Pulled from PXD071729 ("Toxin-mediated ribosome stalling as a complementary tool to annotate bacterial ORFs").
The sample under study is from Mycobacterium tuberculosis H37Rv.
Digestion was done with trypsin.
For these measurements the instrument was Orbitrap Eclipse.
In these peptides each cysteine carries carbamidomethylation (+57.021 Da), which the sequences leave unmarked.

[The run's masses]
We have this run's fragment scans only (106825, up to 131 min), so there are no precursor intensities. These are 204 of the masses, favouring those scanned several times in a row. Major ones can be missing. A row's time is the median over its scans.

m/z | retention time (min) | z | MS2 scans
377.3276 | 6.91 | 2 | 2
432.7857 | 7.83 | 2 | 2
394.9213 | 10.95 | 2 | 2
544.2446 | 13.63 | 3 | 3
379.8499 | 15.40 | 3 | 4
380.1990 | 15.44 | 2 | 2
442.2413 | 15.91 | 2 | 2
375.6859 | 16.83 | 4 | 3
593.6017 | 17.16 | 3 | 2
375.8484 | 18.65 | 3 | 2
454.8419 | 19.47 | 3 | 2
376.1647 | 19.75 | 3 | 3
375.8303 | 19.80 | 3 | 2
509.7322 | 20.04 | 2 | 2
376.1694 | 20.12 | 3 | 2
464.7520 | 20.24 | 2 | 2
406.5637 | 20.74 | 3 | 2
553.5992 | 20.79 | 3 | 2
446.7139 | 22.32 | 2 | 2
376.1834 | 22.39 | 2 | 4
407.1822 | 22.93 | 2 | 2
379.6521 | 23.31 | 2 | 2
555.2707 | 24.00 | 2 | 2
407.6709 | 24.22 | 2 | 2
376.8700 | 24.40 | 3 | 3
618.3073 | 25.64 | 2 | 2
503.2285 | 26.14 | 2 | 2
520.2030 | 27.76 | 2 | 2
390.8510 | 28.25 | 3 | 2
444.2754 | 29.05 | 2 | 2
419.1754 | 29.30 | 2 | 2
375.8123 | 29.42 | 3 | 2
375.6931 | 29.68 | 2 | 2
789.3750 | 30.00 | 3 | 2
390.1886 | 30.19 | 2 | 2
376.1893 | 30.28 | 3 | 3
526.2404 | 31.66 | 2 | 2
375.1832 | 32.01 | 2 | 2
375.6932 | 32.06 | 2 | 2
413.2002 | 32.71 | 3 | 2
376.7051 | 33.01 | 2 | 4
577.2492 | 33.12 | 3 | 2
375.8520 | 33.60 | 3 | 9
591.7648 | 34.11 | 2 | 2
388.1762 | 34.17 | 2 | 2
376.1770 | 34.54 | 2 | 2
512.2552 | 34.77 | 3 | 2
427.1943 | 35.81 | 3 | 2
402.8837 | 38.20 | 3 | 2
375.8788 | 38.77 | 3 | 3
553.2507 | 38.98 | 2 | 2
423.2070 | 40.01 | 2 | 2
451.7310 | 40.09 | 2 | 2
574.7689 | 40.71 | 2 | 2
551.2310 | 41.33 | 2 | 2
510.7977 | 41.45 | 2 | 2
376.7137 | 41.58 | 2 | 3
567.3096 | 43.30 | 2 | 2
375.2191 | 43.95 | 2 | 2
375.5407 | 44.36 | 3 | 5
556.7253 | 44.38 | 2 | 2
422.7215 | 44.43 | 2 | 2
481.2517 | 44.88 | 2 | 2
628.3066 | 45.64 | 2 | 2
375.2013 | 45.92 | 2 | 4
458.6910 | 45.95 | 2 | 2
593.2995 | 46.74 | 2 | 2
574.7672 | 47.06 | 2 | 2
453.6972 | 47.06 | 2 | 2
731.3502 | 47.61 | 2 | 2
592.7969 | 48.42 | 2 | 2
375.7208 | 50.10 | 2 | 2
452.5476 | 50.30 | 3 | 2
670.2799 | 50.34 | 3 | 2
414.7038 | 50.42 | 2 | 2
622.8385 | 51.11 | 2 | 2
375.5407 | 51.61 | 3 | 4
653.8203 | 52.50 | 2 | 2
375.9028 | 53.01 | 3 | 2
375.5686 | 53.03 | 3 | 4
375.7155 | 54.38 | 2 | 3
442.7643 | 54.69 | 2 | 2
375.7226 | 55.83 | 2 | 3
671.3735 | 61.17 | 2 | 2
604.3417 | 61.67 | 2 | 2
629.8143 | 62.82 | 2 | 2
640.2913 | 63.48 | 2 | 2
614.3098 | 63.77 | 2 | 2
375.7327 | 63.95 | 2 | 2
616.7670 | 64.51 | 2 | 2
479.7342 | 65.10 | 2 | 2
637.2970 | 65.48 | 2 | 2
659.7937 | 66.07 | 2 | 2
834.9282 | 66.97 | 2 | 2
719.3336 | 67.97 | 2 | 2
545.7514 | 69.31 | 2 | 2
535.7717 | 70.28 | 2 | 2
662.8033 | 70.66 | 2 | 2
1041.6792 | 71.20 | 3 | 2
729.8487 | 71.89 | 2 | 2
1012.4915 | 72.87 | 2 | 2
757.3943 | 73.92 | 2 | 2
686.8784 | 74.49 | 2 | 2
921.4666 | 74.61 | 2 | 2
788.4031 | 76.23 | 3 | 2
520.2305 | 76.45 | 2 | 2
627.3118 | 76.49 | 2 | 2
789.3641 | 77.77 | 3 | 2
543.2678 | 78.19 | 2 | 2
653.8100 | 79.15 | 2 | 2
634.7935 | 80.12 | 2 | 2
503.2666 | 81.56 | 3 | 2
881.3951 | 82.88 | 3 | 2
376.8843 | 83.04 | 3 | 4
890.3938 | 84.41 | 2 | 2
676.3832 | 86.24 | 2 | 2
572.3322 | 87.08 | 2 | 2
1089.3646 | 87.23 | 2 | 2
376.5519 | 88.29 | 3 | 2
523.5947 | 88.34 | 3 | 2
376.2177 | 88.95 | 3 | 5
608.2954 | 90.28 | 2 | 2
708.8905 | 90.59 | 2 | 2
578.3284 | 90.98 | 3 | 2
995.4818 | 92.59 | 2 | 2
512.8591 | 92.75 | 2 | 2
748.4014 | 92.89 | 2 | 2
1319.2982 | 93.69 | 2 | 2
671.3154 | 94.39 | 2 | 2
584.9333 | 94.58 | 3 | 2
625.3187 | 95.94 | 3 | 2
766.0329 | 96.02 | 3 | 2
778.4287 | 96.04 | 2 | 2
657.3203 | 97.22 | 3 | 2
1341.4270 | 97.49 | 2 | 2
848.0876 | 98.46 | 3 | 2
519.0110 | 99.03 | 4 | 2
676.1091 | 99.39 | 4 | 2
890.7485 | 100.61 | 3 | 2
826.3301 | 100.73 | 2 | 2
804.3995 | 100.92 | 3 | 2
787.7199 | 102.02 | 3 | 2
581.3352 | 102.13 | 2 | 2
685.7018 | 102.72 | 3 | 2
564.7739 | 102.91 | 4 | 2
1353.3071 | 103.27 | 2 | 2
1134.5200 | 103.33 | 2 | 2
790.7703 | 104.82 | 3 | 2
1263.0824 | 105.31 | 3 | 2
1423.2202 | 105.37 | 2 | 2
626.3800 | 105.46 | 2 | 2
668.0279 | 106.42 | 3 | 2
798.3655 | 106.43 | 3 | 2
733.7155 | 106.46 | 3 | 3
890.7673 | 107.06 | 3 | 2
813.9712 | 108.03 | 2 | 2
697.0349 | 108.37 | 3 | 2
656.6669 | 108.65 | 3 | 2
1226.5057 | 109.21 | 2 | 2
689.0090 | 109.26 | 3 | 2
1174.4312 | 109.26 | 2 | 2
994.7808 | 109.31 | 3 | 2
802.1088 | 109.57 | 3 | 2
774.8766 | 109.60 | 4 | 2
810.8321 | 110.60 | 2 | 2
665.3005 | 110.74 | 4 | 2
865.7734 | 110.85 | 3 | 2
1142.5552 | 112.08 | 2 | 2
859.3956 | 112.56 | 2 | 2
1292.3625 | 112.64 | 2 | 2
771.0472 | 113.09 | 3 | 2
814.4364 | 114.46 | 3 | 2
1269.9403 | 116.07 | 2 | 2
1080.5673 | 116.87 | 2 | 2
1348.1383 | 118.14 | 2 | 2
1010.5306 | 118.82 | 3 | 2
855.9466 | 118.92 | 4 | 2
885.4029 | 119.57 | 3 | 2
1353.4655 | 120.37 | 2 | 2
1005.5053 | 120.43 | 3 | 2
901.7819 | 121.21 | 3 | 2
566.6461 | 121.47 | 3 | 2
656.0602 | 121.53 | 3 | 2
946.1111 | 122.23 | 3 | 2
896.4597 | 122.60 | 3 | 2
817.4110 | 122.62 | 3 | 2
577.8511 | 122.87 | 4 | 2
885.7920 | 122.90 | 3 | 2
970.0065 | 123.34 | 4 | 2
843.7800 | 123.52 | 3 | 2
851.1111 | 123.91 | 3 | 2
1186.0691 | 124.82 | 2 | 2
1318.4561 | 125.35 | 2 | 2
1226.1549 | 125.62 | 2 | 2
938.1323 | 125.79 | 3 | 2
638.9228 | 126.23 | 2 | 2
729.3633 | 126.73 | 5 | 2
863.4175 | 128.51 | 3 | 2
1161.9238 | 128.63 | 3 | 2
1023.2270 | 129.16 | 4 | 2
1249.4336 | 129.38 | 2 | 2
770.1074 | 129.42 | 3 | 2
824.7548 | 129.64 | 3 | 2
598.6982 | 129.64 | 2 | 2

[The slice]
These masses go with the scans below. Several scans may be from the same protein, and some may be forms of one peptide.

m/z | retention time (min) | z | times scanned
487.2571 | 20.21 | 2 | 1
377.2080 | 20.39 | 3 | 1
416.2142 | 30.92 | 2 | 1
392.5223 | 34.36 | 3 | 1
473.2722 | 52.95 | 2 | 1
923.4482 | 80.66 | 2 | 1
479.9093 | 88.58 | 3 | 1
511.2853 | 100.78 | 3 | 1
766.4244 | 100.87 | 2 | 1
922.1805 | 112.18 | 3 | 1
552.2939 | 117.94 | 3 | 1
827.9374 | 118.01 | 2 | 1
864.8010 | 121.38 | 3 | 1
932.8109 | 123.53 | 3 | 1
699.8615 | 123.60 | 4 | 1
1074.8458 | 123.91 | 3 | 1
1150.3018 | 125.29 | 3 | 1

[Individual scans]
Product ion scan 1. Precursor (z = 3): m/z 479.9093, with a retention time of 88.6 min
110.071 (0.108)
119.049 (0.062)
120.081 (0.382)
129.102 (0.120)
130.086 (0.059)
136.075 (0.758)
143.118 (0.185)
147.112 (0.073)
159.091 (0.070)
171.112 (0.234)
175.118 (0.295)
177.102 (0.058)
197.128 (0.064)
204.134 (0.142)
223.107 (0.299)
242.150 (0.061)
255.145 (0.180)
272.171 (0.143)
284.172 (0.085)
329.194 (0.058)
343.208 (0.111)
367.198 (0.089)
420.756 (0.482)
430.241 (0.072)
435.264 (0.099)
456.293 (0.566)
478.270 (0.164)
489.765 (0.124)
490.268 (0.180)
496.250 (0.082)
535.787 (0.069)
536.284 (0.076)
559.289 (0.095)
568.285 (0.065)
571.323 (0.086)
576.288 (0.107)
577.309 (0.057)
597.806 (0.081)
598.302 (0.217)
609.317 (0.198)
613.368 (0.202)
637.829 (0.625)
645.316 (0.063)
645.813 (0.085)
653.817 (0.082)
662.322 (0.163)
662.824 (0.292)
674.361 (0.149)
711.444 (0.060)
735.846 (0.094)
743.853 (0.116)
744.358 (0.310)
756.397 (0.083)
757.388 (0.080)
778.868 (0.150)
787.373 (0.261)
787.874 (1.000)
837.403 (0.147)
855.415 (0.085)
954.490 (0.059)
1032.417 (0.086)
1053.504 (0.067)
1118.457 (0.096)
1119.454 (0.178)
Annotated peaks:
ion	m/z
y1	175.12
y5	613.37
y7^2+	420.76
y8^2+	478.27
y9^2+	535.79
y10^2+	609.32
y11^2+	637.83
imm F	120.08
imm Y	136.08
y9^2+ 13C	536.28
Peptide call: YGFDDARPVLER
Reliability: 99%
From: Chorismate synthase (aroC, P9WPY1)

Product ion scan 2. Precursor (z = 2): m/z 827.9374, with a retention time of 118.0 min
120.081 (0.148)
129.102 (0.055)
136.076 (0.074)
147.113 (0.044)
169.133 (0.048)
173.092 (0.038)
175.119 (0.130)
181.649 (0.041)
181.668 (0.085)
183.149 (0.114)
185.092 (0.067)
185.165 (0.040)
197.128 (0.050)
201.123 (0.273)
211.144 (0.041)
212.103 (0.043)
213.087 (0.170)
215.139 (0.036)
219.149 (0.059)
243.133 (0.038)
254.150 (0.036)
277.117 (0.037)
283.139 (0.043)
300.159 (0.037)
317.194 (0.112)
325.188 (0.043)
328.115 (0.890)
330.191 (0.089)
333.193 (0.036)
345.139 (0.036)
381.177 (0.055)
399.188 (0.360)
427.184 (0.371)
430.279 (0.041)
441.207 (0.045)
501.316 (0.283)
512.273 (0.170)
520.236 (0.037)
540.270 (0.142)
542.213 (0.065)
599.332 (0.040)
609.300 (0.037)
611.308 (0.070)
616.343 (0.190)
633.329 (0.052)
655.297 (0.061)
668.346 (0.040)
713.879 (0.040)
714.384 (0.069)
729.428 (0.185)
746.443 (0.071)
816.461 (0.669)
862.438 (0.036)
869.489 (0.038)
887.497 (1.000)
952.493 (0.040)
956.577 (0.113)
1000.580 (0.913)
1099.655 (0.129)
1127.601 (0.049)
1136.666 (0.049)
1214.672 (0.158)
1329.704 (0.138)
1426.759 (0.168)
Annotated peaks:
ion	m/z
y1	175.12
y3	317.19
y4	430.28
y5	501.32
y6	616.34
y7	729.43
y8	816.46
y9	887.50
y10	1000.58
y11	1099.66
y12	1214.67
y13	1329.70
y14	1426.76
y14^2+	713.88
b6	655.30
y9-H2O	869.49
y12-NH3^2+	599.33
a2	201.12
int. IP-CO	183.15
int. PD-CO	185.09
int. IP	211.14
int. PD	213.09
int. LDA	300.16
int. PDD	328.12
int. PDDV	427.18
int. PDDVL	540.27
int. PDDVLA	611.31
Peptide call: DIPDDVLASLDAIAAR
Reliability: 99%
From: Antitoxin VapB2 (vapB2, O07227)

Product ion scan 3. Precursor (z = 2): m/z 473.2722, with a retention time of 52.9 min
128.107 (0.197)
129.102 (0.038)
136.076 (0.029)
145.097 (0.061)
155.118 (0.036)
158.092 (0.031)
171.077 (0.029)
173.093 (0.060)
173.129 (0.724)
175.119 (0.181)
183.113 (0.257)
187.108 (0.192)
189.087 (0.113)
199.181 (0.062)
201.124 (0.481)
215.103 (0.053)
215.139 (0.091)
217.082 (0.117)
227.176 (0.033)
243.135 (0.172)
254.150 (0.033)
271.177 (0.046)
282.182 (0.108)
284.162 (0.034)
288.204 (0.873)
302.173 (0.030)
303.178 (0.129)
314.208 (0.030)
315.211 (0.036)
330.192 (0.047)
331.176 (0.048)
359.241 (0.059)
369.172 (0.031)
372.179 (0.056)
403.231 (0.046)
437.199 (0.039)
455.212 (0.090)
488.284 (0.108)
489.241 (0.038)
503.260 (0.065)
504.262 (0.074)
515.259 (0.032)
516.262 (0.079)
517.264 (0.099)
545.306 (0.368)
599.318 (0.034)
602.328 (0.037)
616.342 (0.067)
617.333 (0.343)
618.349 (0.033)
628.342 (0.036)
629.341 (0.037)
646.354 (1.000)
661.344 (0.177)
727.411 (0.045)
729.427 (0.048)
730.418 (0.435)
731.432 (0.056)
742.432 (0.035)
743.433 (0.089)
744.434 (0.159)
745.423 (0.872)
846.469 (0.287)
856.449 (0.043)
Annotated peaks:
ion	m/z
y1	175.12
y2	288.20
y3	403.23
y5	545.31
y6	646.35
y7	745.42
y8	846.47
b2	201.12
y1-NH3	158.09
y2-NH3	271.18
y6-H2O	628.34
y7-H2O	727.41
b2-H2O	183.11
b3-H2O	282.18
a2	173.13
int. TA-CO	145.10
int. TA	173.09
int. TVT-H2O	284.16
int. TVT	302.17
Peptide call: VTVTAADLR
Reliability: 99%
From: Antitoxin VapB2 (vapB2, O07227)

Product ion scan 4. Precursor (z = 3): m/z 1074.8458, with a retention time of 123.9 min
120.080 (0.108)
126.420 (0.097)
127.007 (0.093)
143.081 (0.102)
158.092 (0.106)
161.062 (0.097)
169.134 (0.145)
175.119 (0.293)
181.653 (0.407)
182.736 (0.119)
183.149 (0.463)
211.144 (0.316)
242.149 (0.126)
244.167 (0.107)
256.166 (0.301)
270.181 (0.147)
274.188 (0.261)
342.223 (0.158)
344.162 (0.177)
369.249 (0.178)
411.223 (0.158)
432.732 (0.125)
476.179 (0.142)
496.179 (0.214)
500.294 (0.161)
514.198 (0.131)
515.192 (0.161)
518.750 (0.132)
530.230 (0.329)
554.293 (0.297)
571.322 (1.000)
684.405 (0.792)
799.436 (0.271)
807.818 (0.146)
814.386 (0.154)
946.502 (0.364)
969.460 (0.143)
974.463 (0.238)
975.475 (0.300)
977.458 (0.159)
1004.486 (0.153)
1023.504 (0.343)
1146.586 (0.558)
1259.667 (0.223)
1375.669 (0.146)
Annotated peaks:
ion	m/z
y1	175.12
y2	274.19
y5	571.32
y6	684.41
y7	799.44
y8	946.50
y10	1146.59
y11	1259.67
b3	256.17
b4	369.25
b5	500.29
y1-NH3	158.09
y5-NH3	554.29
int. AA	143.08
int. IP-CO	183.15
int. IP	211.14
int. GVI	270.18
int. PVM(+15.99)	344.16
int. IPAE	411.22
int. PVM(+15.99)AD	530.23
imm F	120.08
Peptide call: VGVIMGSDSDWPVM(+15.99)ADAAAALAEFDIPAEVR as its M+3 isotope
Reliability: 70%
Other candidates: VGVIMGSDSDW(+15.99)PVMADAAAALAEFDIPAEVR as its M+3 isotope (confidence 10%); VGVIM(+15.99)GSDSDWPVMADAAAALAEFDIPAEVR as its M+3 isotope (confidence 10%)
The peaks do not settle the modification site.
From: N5-carboxyaminoimidazole ribonucleotide mutase (purE, P9WHM1)

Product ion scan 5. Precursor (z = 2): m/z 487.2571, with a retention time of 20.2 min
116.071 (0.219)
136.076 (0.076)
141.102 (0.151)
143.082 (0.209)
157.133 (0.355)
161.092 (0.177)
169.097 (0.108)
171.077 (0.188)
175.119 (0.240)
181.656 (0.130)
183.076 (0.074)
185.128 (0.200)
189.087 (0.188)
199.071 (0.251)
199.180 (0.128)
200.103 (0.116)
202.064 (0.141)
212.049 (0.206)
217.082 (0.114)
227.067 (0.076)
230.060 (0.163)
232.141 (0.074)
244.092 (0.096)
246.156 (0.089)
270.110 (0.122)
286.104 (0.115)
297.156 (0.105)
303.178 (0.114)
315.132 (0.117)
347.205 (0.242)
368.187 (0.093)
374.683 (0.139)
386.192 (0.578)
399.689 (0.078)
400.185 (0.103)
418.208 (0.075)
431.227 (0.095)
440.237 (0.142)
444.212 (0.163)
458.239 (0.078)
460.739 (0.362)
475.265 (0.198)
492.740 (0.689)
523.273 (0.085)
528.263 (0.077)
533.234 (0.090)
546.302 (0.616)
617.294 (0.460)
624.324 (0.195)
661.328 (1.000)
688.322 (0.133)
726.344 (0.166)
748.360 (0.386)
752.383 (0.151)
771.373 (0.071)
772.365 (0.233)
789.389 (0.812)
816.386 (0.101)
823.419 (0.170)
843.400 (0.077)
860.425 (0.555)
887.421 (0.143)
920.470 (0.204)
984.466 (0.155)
Annotated peaks:
ion	m/z
y1	175.12
y2	246.16
y3	347.21
y4	475.27
y5	546.30
y6	661.33
y7	789.39
y8	860.43
b2	185.13
y4-NH3	458.24
y7-H2O	771.37
y7-NH3	772.37
y7-H2O^2+	386.19
y8-NH3	843.40
a2	157.13
int. AQ	200.10
int. QD	244.09
int. AQD	315.13
Peptide call: LAQDAQTAR
Reliability: 99%
From: Antitoxin VapB2 (vapB2, O07227)
Probable second peptide in the scan: STDTAPAQTM(+15.99)HAGR (3+), giving b2 189.09, y2 232.14, y3 303.18, y4 440.24, y6 688.32, y7 816.39, y8 887.42, y9 984.47

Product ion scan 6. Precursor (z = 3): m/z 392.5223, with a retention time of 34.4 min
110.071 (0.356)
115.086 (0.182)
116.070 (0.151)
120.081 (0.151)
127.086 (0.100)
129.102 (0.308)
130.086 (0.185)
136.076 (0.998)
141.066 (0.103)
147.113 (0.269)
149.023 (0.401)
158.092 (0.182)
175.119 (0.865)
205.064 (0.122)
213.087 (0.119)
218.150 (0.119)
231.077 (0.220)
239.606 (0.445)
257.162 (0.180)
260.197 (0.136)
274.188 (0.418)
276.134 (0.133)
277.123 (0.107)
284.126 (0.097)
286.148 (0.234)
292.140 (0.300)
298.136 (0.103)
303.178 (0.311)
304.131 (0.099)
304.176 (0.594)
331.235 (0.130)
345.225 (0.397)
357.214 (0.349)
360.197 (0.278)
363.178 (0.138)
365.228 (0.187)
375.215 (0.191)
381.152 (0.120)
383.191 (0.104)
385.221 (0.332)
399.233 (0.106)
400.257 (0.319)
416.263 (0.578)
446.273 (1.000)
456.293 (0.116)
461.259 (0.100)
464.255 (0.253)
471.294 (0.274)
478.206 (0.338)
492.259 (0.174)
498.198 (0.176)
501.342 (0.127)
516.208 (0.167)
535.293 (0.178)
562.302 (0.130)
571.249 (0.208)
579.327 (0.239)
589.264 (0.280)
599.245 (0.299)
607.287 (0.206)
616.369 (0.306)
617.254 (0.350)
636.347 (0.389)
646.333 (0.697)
Annotated peaks:
ion	m/z
y1	147.11
y2	260.20
y4	464.26
y5	535.29
b3	292.14
b4	363.18
b5	478.21
b5^2+	239.61
y1-H2O	129.10
y1-NH3	130.09
y4-CH4SO	400.26
y5-CH4SO	471.29
a2	127.09
int. GHAD	381.15
imm H	110.07
imm Y	136.08
Peptide call: PGHADYAGM(+15.99)LK
Reliability: 99%
From: Chorismate synthase (aroC, P9WPY1)

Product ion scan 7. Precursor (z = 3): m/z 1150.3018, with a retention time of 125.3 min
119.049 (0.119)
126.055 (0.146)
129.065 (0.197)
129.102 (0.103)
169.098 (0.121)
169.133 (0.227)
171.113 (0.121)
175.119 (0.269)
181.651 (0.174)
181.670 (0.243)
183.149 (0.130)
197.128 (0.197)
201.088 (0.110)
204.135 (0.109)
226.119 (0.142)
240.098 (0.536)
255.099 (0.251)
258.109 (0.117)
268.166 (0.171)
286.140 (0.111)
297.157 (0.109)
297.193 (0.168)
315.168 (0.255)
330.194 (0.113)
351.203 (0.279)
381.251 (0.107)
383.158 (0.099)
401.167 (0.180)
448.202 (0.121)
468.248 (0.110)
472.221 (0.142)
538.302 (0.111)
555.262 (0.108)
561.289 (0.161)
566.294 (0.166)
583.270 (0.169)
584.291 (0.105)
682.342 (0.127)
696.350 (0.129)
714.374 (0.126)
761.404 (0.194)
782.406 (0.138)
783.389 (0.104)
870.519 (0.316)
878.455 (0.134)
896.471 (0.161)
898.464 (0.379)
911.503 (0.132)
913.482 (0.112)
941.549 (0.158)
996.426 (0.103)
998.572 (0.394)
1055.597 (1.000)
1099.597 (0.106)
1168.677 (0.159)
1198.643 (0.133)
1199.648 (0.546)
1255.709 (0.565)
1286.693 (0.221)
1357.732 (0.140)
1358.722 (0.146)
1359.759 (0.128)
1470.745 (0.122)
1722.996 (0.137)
Annotated peaks:
ion	m/z
y1	175.12
y9	870.52
y10	941.55
y11	998.57
y12	1055.60
y13	1168.68
y14	1255.71
y19	1723.00
b3	286.14
b7	714.37
b6-H2O	583.27
b7-H2O	696.35
b9-H2O	896.47
int. PAG	226.12
int. PVA	268.17
int. SIGG	315.17
int. DGLD	401.17
int. VQM(+15.99)P	472.22
Peptide call: LDGLDSLLSIVQM(+15.99)PAGVPVATVSIGGAGNAGLLAVR as its M+1 isotope
Reliability: 85%
From: N5-carboxyaminoimidazole ribonucleotide mutase (purE, P9WHM1)

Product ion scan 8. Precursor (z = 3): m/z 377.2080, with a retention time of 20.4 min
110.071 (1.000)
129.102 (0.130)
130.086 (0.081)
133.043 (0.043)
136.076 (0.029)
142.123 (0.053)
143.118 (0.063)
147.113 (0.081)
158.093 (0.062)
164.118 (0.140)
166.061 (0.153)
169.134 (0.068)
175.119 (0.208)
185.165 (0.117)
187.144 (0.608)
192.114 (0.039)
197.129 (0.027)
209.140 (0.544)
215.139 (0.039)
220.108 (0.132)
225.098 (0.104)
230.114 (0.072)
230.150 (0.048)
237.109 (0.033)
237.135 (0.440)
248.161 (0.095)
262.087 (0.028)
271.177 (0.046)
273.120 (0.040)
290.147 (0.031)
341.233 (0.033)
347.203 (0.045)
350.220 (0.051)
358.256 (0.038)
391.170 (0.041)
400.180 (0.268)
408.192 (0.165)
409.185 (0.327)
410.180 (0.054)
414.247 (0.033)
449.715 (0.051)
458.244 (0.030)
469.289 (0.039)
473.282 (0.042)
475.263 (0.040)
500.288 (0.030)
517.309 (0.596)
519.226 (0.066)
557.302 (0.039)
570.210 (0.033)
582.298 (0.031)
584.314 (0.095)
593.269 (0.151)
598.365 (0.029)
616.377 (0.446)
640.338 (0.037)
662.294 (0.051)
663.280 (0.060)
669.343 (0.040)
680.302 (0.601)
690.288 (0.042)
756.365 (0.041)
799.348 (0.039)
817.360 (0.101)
Relative to scan 5, the neutral mass is about 156.10 Da heavier. Shared peaks include scan 5's y1, y3 and y4. Shifted by that mass: scan 5's b2 to 341.23 (b3 here).
Annotated peaks:
ion	m/z
y1	175.12
y3	347.20
y4	475.26
b3	341.23
b4	469.29
b5	584.31
y1-NH3	158.09
Peptide call: RLAQDAQTAR
Reliability: 90%
From: Antitoxin VapB2 (vapB2, O07227)
Probable second peptide in the scan: TLVHSGQCTK (3+), giving y1 147.11, b2 215.14, y2 248.16, y3 408.19, y5 593.27, y6 680.30, y7 817.36

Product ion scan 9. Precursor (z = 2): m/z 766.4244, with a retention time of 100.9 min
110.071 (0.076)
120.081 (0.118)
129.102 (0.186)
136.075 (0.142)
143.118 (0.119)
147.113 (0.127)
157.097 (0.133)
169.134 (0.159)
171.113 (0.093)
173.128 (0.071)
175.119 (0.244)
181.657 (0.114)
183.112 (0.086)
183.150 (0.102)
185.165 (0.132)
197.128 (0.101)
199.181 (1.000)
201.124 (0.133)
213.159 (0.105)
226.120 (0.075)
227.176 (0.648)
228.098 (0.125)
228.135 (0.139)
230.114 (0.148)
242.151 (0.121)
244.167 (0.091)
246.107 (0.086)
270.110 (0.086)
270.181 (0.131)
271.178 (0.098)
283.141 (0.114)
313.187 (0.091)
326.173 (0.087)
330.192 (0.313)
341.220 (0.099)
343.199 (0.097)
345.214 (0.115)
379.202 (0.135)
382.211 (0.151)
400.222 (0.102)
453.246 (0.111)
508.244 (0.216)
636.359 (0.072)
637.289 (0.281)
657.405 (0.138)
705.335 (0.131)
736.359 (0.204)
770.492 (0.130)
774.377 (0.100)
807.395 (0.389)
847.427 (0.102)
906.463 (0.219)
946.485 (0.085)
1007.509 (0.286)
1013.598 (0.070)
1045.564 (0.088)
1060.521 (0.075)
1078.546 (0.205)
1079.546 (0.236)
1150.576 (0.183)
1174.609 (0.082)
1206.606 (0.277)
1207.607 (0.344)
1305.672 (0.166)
Annotated peaks:
ion	m/z
y1	147.11
y3	379.20
y4	508.24
y5	637.29
y6	736.36
y7	807.40
y8	906.46
y9	1007.51
y10	1078.55
y12	1206.61
y13	1305.67
b2	227.18
y1-H2O	129.10
a2	199.18
int. VA-CO	143.12
int. VG	157.10
int. VA	171.11
int. TV-CO	173.13
int. TV-H2O	183.11
int. LV-CO	185.17
int. TV	201.12
int. LV	213.16
int. VGA	228.14
int. LVG	270.18
int. LVGA	341.22
int. AATV	343.20
y10 13C	1079.55
y12 13C	1207.61
Peptide call: LLVGAATVAVEETMK
Reliability: 99%
From: Uncharacterized protein Rv1109c (Rv1109c, P9WM59)

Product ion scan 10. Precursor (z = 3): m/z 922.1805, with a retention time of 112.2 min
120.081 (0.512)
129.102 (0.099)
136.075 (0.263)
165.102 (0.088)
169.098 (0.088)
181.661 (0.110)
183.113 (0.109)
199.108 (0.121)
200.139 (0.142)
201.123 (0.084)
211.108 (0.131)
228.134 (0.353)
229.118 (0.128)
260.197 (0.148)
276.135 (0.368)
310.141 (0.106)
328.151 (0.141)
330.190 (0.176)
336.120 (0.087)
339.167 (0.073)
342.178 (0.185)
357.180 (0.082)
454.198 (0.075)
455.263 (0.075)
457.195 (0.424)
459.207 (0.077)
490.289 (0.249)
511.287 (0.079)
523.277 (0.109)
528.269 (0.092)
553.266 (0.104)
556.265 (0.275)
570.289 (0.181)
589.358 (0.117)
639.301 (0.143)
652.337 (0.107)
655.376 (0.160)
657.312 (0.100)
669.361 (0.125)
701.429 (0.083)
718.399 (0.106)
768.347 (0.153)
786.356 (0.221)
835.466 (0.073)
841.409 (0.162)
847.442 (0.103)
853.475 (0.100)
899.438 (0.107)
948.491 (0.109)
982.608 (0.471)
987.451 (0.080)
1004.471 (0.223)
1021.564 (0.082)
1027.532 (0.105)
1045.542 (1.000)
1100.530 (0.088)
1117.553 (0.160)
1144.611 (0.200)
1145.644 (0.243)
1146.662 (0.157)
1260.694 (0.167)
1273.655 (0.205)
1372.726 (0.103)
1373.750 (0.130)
Annotated peaks:
ion	m/z
y6	701.43
y9	982.61
y11	1260.69
b5	455.26
b5^2+	228.13
b7	655.38
b9	853.48
b11	1021.56
b11^2+	511.29
b9-H2O	835.47
b15-H2O	1373.75
imm Y	136.08
Peptide call: SAAKPTVPTPAVAAELDYPALTLAQLR
Reliability: 90%
From: Uncharacterized protein Rv1109c (Rv1109c, P9WM59)
Probable second peptide in the scan: VQNLDVGDYIFQVEVPTEEVTEIK (3+), giving y2 260.20, b3 342.18, y4 490.29, b5 570.29, y5 589.36, b6 669.36, y6 718.40, b8 841.41, y7 847.44, y8 948.49, b9 1004.47, y9 1045.54, b10 1117.55, y10 1144.61, y11 1273.66, y12 1372.73

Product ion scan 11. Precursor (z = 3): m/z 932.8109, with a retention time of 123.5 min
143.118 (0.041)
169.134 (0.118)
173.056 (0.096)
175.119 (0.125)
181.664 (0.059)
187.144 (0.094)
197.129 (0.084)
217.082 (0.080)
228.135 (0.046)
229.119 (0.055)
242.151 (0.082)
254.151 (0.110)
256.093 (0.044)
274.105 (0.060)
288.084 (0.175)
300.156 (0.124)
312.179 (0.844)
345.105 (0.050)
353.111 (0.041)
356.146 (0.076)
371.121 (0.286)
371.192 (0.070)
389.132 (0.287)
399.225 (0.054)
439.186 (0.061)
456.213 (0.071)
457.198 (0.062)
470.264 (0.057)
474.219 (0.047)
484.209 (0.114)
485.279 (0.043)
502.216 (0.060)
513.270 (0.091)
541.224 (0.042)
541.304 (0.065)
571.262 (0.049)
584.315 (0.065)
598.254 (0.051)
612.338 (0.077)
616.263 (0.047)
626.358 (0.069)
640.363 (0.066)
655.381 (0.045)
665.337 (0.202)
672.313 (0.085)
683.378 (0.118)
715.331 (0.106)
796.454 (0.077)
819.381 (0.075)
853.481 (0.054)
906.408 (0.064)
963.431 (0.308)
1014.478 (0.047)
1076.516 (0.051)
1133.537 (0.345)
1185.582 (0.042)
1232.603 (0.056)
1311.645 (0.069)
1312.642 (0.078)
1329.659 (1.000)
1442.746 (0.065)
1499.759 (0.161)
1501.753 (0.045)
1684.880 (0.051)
Annotated peaks:
ion	m/z
y1	175.12
y2	312.18
y5	571.26
y6	672.31
y7	819.38
y8	906.41
y9	963.43
y10	1076.52
y11	1133.54
y12	1232.60
y13	1329.66
y13^2+	665.34
y14	1442.75
y15	1499.76
b2	173.06
b3	288.08
b4	389.13
b5	502.22
b7	616.26
b8	715.33
b11	1014.48
b28^2+	1311.65
y13-NH3	1312.64
b4-H2O	371.12
b5-H2O	484.21
b6-H2O	541.22
b7-H2O	598.25
a5	474.22
int. PV-CO	169.13
int. PV	197.13
int. DT	217.08
int. LGG	228.14
int. VE	229.12
int. AVA	242.15
int. PVG	254.15
int. GDT-H2O	256.09
int. GDT	274.11
int. VEA	300.16
int. EAVA	371.19
int. VVEA	399.23
Peptide call: DGDTLGGVVEAVALGLPVGLGSFTSGDHR
Reliability: 99%
From: Chorismate synthase (aroC, P9WPY1)

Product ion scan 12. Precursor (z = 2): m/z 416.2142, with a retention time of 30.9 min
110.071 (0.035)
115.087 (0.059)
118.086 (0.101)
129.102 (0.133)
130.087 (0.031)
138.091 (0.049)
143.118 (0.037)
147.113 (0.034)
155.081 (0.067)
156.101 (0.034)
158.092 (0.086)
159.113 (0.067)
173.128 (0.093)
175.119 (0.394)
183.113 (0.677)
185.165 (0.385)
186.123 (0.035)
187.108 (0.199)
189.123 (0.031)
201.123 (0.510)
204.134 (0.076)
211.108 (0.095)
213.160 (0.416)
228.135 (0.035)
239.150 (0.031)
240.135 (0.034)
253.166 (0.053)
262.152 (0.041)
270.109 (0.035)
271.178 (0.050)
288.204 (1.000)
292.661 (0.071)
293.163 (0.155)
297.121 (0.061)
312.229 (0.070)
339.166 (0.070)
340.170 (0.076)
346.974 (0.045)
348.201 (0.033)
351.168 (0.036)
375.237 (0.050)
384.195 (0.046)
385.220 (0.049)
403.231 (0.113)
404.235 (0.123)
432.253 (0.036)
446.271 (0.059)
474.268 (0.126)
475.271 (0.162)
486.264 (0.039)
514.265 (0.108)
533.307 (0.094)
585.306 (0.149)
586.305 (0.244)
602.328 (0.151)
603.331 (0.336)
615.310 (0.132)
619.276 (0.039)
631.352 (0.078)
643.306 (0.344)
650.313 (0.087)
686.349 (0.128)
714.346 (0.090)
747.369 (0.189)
Annotated peaks:
ion	m/z
y1	118.09
y2	189.12
b3	385.22
b4	514.27
b5	643.31
b6	714.35
b2-NH3	253.17
a5	615.31
a6	686.35
Peptide call: LRDEEAV
Reliability: 90%
From: Putative antitoxin VapB44 (vapB44, P9WJ17)

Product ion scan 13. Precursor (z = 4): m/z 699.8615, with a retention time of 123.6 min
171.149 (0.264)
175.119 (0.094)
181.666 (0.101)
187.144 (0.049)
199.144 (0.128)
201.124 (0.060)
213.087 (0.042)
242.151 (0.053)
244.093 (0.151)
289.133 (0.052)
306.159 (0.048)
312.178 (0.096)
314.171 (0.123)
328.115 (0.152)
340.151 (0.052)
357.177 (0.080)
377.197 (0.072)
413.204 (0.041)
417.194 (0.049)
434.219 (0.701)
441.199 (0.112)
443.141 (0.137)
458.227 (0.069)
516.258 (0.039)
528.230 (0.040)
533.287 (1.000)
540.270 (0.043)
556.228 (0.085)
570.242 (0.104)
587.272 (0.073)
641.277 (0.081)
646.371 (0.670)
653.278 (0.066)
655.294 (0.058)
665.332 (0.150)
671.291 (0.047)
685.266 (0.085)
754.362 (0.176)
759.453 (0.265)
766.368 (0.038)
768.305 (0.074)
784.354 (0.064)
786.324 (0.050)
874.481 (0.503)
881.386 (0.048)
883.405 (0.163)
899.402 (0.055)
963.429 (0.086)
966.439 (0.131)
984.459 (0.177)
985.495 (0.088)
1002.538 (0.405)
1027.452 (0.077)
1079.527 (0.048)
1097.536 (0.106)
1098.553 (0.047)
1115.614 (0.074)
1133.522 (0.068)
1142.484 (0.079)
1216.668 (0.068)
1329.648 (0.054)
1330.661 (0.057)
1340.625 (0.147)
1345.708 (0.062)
Same neutral mass as scan 11, at another charge and at about the same time. Recurring here: scan 11's y1, y2, y9, y13 and y13^2+.
Annotated peaks:
ion	m/z
y1	175.12
y2	312.18
y9	963.43
y13	1329.65
y13^2+	665.33
y13 13C	1330.66
Peptide call: DGDTLGGVVEAVALGLPVGLGSFTSGDHR
Reliability: 60%
From: Chorismate synthase (aroC, P9WPY1), if the peptide is right
Probable second peptide in the scan: VVDPDDIETLQDLIVGAMR (3+), giving b2 199.14, y2 306.16, b3 314.17, y3 377.20, y4 434.22, y5 533.29, b6 641.28, y6 646.37, b7 754.36, y7 759.45, y8 874.48, b8 883.41, y9 1002.54, b10 1097.54, y11 1216.67, b12 1340.63, y12 1345.71

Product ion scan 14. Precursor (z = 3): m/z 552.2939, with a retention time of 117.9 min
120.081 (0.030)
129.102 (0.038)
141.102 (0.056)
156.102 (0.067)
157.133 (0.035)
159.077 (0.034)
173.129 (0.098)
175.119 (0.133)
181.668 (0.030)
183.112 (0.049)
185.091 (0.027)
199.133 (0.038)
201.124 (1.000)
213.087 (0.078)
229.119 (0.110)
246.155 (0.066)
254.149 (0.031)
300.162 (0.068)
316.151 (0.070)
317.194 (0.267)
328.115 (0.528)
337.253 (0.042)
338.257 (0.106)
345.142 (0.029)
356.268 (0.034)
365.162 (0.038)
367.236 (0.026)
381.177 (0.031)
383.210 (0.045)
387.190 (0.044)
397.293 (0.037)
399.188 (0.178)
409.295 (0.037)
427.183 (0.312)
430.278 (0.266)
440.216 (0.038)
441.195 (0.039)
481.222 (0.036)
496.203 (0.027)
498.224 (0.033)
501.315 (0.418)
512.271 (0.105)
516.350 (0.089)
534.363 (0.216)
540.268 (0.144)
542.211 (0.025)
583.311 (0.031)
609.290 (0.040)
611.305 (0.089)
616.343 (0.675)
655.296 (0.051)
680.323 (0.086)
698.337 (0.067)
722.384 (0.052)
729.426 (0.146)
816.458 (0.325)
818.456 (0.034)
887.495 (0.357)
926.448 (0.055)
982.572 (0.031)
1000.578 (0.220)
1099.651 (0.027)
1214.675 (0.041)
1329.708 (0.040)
The same neutral mass as scan 2, at another charge and at about the same time. The peaks in common include scan 2's y6, y7, y8, y9, y10, y11, y12 and y13.
Annotated peaks:
ion	m/z
y1	175.12
y2	246.16
y3	317.19
y4	430.28
y5	501.32
y6	616.34
y7	729.43
y8	816.46
y9	887.50
y10	1000.58
y11	1099.65
y12	1214.68
y13	1329.71
b2	229.12
b4	441.20
b6	655.30
b9	926.45
y10-H2O	982.57
a2	201.12
int. AS	159.08
int. PD-CO	185.09
int. PD	213.09
int. SLD	316.15
int. PDD	328.12
int. ASLD	387.19
int. PDDV	427.18
int. PDDVL	540.27
int. PDDVLA	611.31
Peptide call: DIPDDVLASLDAIAAR
Reliability: 99%
From: Antitoxin VapB2 (vapB2, O07227)

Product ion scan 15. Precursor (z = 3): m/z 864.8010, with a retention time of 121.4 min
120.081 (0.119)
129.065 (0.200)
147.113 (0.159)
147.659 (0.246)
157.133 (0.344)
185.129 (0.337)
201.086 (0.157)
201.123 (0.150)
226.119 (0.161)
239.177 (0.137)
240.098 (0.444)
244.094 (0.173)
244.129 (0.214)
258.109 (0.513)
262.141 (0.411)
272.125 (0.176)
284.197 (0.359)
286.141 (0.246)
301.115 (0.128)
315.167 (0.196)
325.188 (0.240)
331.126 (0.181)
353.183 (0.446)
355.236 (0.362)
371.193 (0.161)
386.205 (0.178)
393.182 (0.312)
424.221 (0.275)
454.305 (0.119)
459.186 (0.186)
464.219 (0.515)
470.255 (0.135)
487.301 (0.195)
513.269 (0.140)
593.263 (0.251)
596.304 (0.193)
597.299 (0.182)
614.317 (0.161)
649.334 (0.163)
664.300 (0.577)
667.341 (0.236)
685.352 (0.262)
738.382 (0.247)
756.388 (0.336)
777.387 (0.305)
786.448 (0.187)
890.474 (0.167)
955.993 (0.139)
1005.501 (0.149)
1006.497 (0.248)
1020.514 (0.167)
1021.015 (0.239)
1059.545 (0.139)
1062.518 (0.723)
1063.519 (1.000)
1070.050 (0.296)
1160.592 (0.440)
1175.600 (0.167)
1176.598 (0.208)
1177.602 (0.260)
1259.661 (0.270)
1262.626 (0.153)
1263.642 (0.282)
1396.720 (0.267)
Annotated peaks:
ion	m/z
y4	487.30
y7	786.45
y10	1059.55
y11	1160.59
y12	1259.66
y13	1396.72
y19^2+	955.99
y20^2+	1020.51
y21^2+	1070.05
b2	185.13
b3	284.20
b4	355.24
b5	454.31
a2	157.13
int. VEG	286.14
y20^2+ 13C	1021.02
Peptide call: ALVAVVEGMVAGVHVTSADIADQLAR
Reliability: 90%
From: Chorismate synthase (aroC, P9WPY1)
Probable second peptide in the scan: EQIAATAAISAGDQSIGDLIAEAMDK (3+), giving y1 147.11, b2 258.11, y2 262.14, b3 371.19, y3 393.18, y4 464.22, b5 513.27, y5 593.26, b6 614.32, y6 664.30, b7 685.35, b8 756.39, y7 777.39, y10 1062.52, y11 1175.60, y12 1262.63

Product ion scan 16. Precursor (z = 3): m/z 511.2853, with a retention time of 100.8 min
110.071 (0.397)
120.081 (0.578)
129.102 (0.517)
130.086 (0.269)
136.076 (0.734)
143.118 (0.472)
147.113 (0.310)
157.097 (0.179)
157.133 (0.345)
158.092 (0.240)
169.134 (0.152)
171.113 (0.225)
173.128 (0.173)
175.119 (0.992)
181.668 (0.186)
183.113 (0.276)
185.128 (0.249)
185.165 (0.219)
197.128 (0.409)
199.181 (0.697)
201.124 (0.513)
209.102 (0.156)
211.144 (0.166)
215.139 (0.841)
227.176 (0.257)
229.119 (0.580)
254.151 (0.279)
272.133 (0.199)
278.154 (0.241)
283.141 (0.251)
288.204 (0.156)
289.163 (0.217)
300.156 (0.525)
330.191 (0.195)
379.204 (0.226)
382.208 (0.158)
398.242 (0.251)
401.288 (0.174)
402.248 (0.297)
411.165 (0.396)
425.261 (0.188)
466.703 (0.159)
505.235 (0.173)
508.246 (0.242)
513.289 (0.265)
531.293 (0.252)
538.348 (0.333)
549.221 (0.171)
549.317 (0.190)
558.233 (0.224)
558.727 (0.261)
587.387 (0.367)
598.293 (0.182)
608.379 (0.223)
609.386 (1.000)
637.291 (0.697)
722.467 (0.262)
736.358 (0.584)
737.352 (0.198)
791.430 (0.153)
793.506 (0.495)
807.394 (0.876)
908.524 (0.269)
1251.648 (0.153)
Same neutral mass as scan 9, at another charge and at about the same time. Shared peaks include that scan's b2, y1, y3, y4, y5, y6 and y7.
Annotated peaks:
ion	m/z
y1	147.11
y2	278.15
y3	379.20
y4	508.25
y5	637.29
y6	736.36
y7	807.39
b2	227.18
y1-H2O	129.10
y1-NH3	130.09
b7-H2O	608.38
a2	199.18
int. AVE	300.16
Peptide call: LLVGAATVAVEETMK
Reliability: 99%
From: Uncharacterized protein Rv1109c (Rv1109c, P9WM59)

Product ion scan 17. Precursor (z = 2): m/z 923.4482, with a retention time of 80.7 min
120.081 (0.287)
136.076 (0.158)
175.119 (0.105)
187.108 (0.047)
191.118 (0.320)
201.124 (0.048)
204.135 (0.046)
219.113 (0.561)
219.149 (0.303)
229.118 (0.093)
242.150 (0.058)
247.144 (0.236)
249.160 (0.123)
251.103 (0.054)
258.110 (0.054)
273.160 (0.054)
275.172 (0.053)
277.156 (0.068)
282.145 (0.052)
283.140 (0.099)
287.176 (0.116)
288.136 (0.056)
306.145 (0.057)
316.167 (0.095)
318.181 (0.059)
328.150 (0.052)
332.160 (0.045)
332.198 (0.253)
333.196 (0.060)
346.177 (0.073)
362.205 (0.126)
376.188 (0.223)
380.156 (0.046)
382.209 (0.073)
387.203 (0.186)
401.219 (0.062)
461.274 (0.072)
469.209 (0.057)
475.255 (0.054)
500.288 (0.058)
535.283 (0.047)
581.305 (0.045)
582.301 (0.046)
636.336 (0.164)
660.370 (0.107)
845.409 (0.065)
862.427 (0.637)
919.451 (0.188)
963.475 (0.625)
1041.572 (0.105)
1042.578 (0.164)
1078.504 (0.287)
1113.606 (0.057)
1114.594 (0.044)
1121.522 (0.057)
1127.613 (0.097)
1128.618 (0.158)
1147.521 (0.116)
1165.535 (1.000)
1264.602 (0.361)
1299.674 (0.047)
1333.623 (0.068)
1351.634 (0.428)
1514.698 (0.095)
Annotated peaks:
ion	m/z
y1	175.12
y5	535.28
y6	636.34
y8	862.43
y9	963.48
y10	1078.50
y11	1165.54
y12	1264.60
y13	1351.63
y14	1514.70
b2	219.11
b3	332.20
y11-H2O	1147.52
y13-H2O	1333.62
a2	191.12
int. SV	187.11
int. LY-CO	249.16
int. YS	251.10
int. LY	277.16
int. TPE	328.15
imm F	120.08
imm Y	136.08
Peptide call: FALYSVSDTPETTTASR
Reliability: 99%
From: Uncharacterized protein Rv1109c (Rv1109c, P9WM59)
Probable second peptide in the scan: FVEVAADAPNAVAQVSAGK (2+), giving y2 204.14, b2 247.14, y3 275.17, y4 362.21, b3 376.19, y5 461.27, b4 475.26, y7 660.37, y11 1041.57

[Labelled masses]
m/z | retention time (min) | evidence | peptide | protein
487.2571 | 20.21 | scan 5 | LAQDAQTAR | vapB2
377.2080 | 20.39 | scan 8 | RLAQDAQTAR | vapB2
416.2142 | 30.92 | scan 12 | LRDEEAV | vapB44
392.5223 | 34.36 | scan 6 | PGHADYAGM(+15.99)LK | aroC
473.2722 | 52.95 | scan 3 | VTVTAADLR | vapB2
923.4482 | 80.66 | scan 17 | FALYSVSDTPETTTASR | Rv1109c
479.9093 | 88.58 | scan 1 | YGFDDARPVLER | aroC
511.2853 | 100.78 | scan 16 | LLVGAATVAVEETMK | Rv1109c
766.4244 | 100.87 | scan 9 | LLVGAATVAVEETMK | Rv1109c
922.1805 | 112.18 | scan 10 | SAAKPTVPTPAVAAELDYPALTLAQLR | Rv1109c
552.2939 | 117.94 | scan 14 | DIPDDVLASLDAIAAR | vapB2
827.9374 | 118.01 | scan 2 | DIPDDVLASLDAIAAR | vapB2
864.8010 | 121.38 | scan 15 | ALVAVVEGMVAGVHVTSADIADQLAR | aroC
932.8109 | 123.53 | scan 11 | DGDTLGGVVEAVALGLPVGLGSFTSGDHR | aroC
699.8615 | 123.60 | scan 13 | DGDTLGGVVEAVALGLPVGLGSFTSGDHR (uncertain) | aroC, if the peptide is right
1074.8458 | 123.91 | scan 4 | VGVIMGSDSDWPVM(+15.99)ADAAAALAEFDIPAEVR as its M+3 isotope (site uncertain) | purE
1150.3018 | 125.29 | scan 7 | LDGLDSLLSIVQM(+15.99)PAGVPVATVSIGGAGNAGLLAVR as its M+1 isotope | purE

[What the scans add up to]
- Scans 1, 6, 11 and 15: 4 peptides of Chorismate synthase (aroC, P9WPY1). These scans cover residues 14-39, 113-135 and 215-243 of its 401 residues. Scan 13 may belong here too.
- Scans 2, 3, 5, 8 and 14: 4 peptides of Antitoxin VapB2 (vapB2, O07227). These scans cover residues 8-23 and 35-53 of its 73 residues.
- Scans 4 and 7: 2 peptides of N5-carboxyaminoimidazole ribonucleotide mutase (purE, P9WHM1). These scans cover residues 10-40 and 98-133 of its 174 residues.
- Scans 9, 10, 16 and 17: 3 peptides of Uncharacterized protein Rv1109c (Rv1109c, P9WM59). These scans cover residues 10-24, 113-129 and 145-171 of its 212 residues.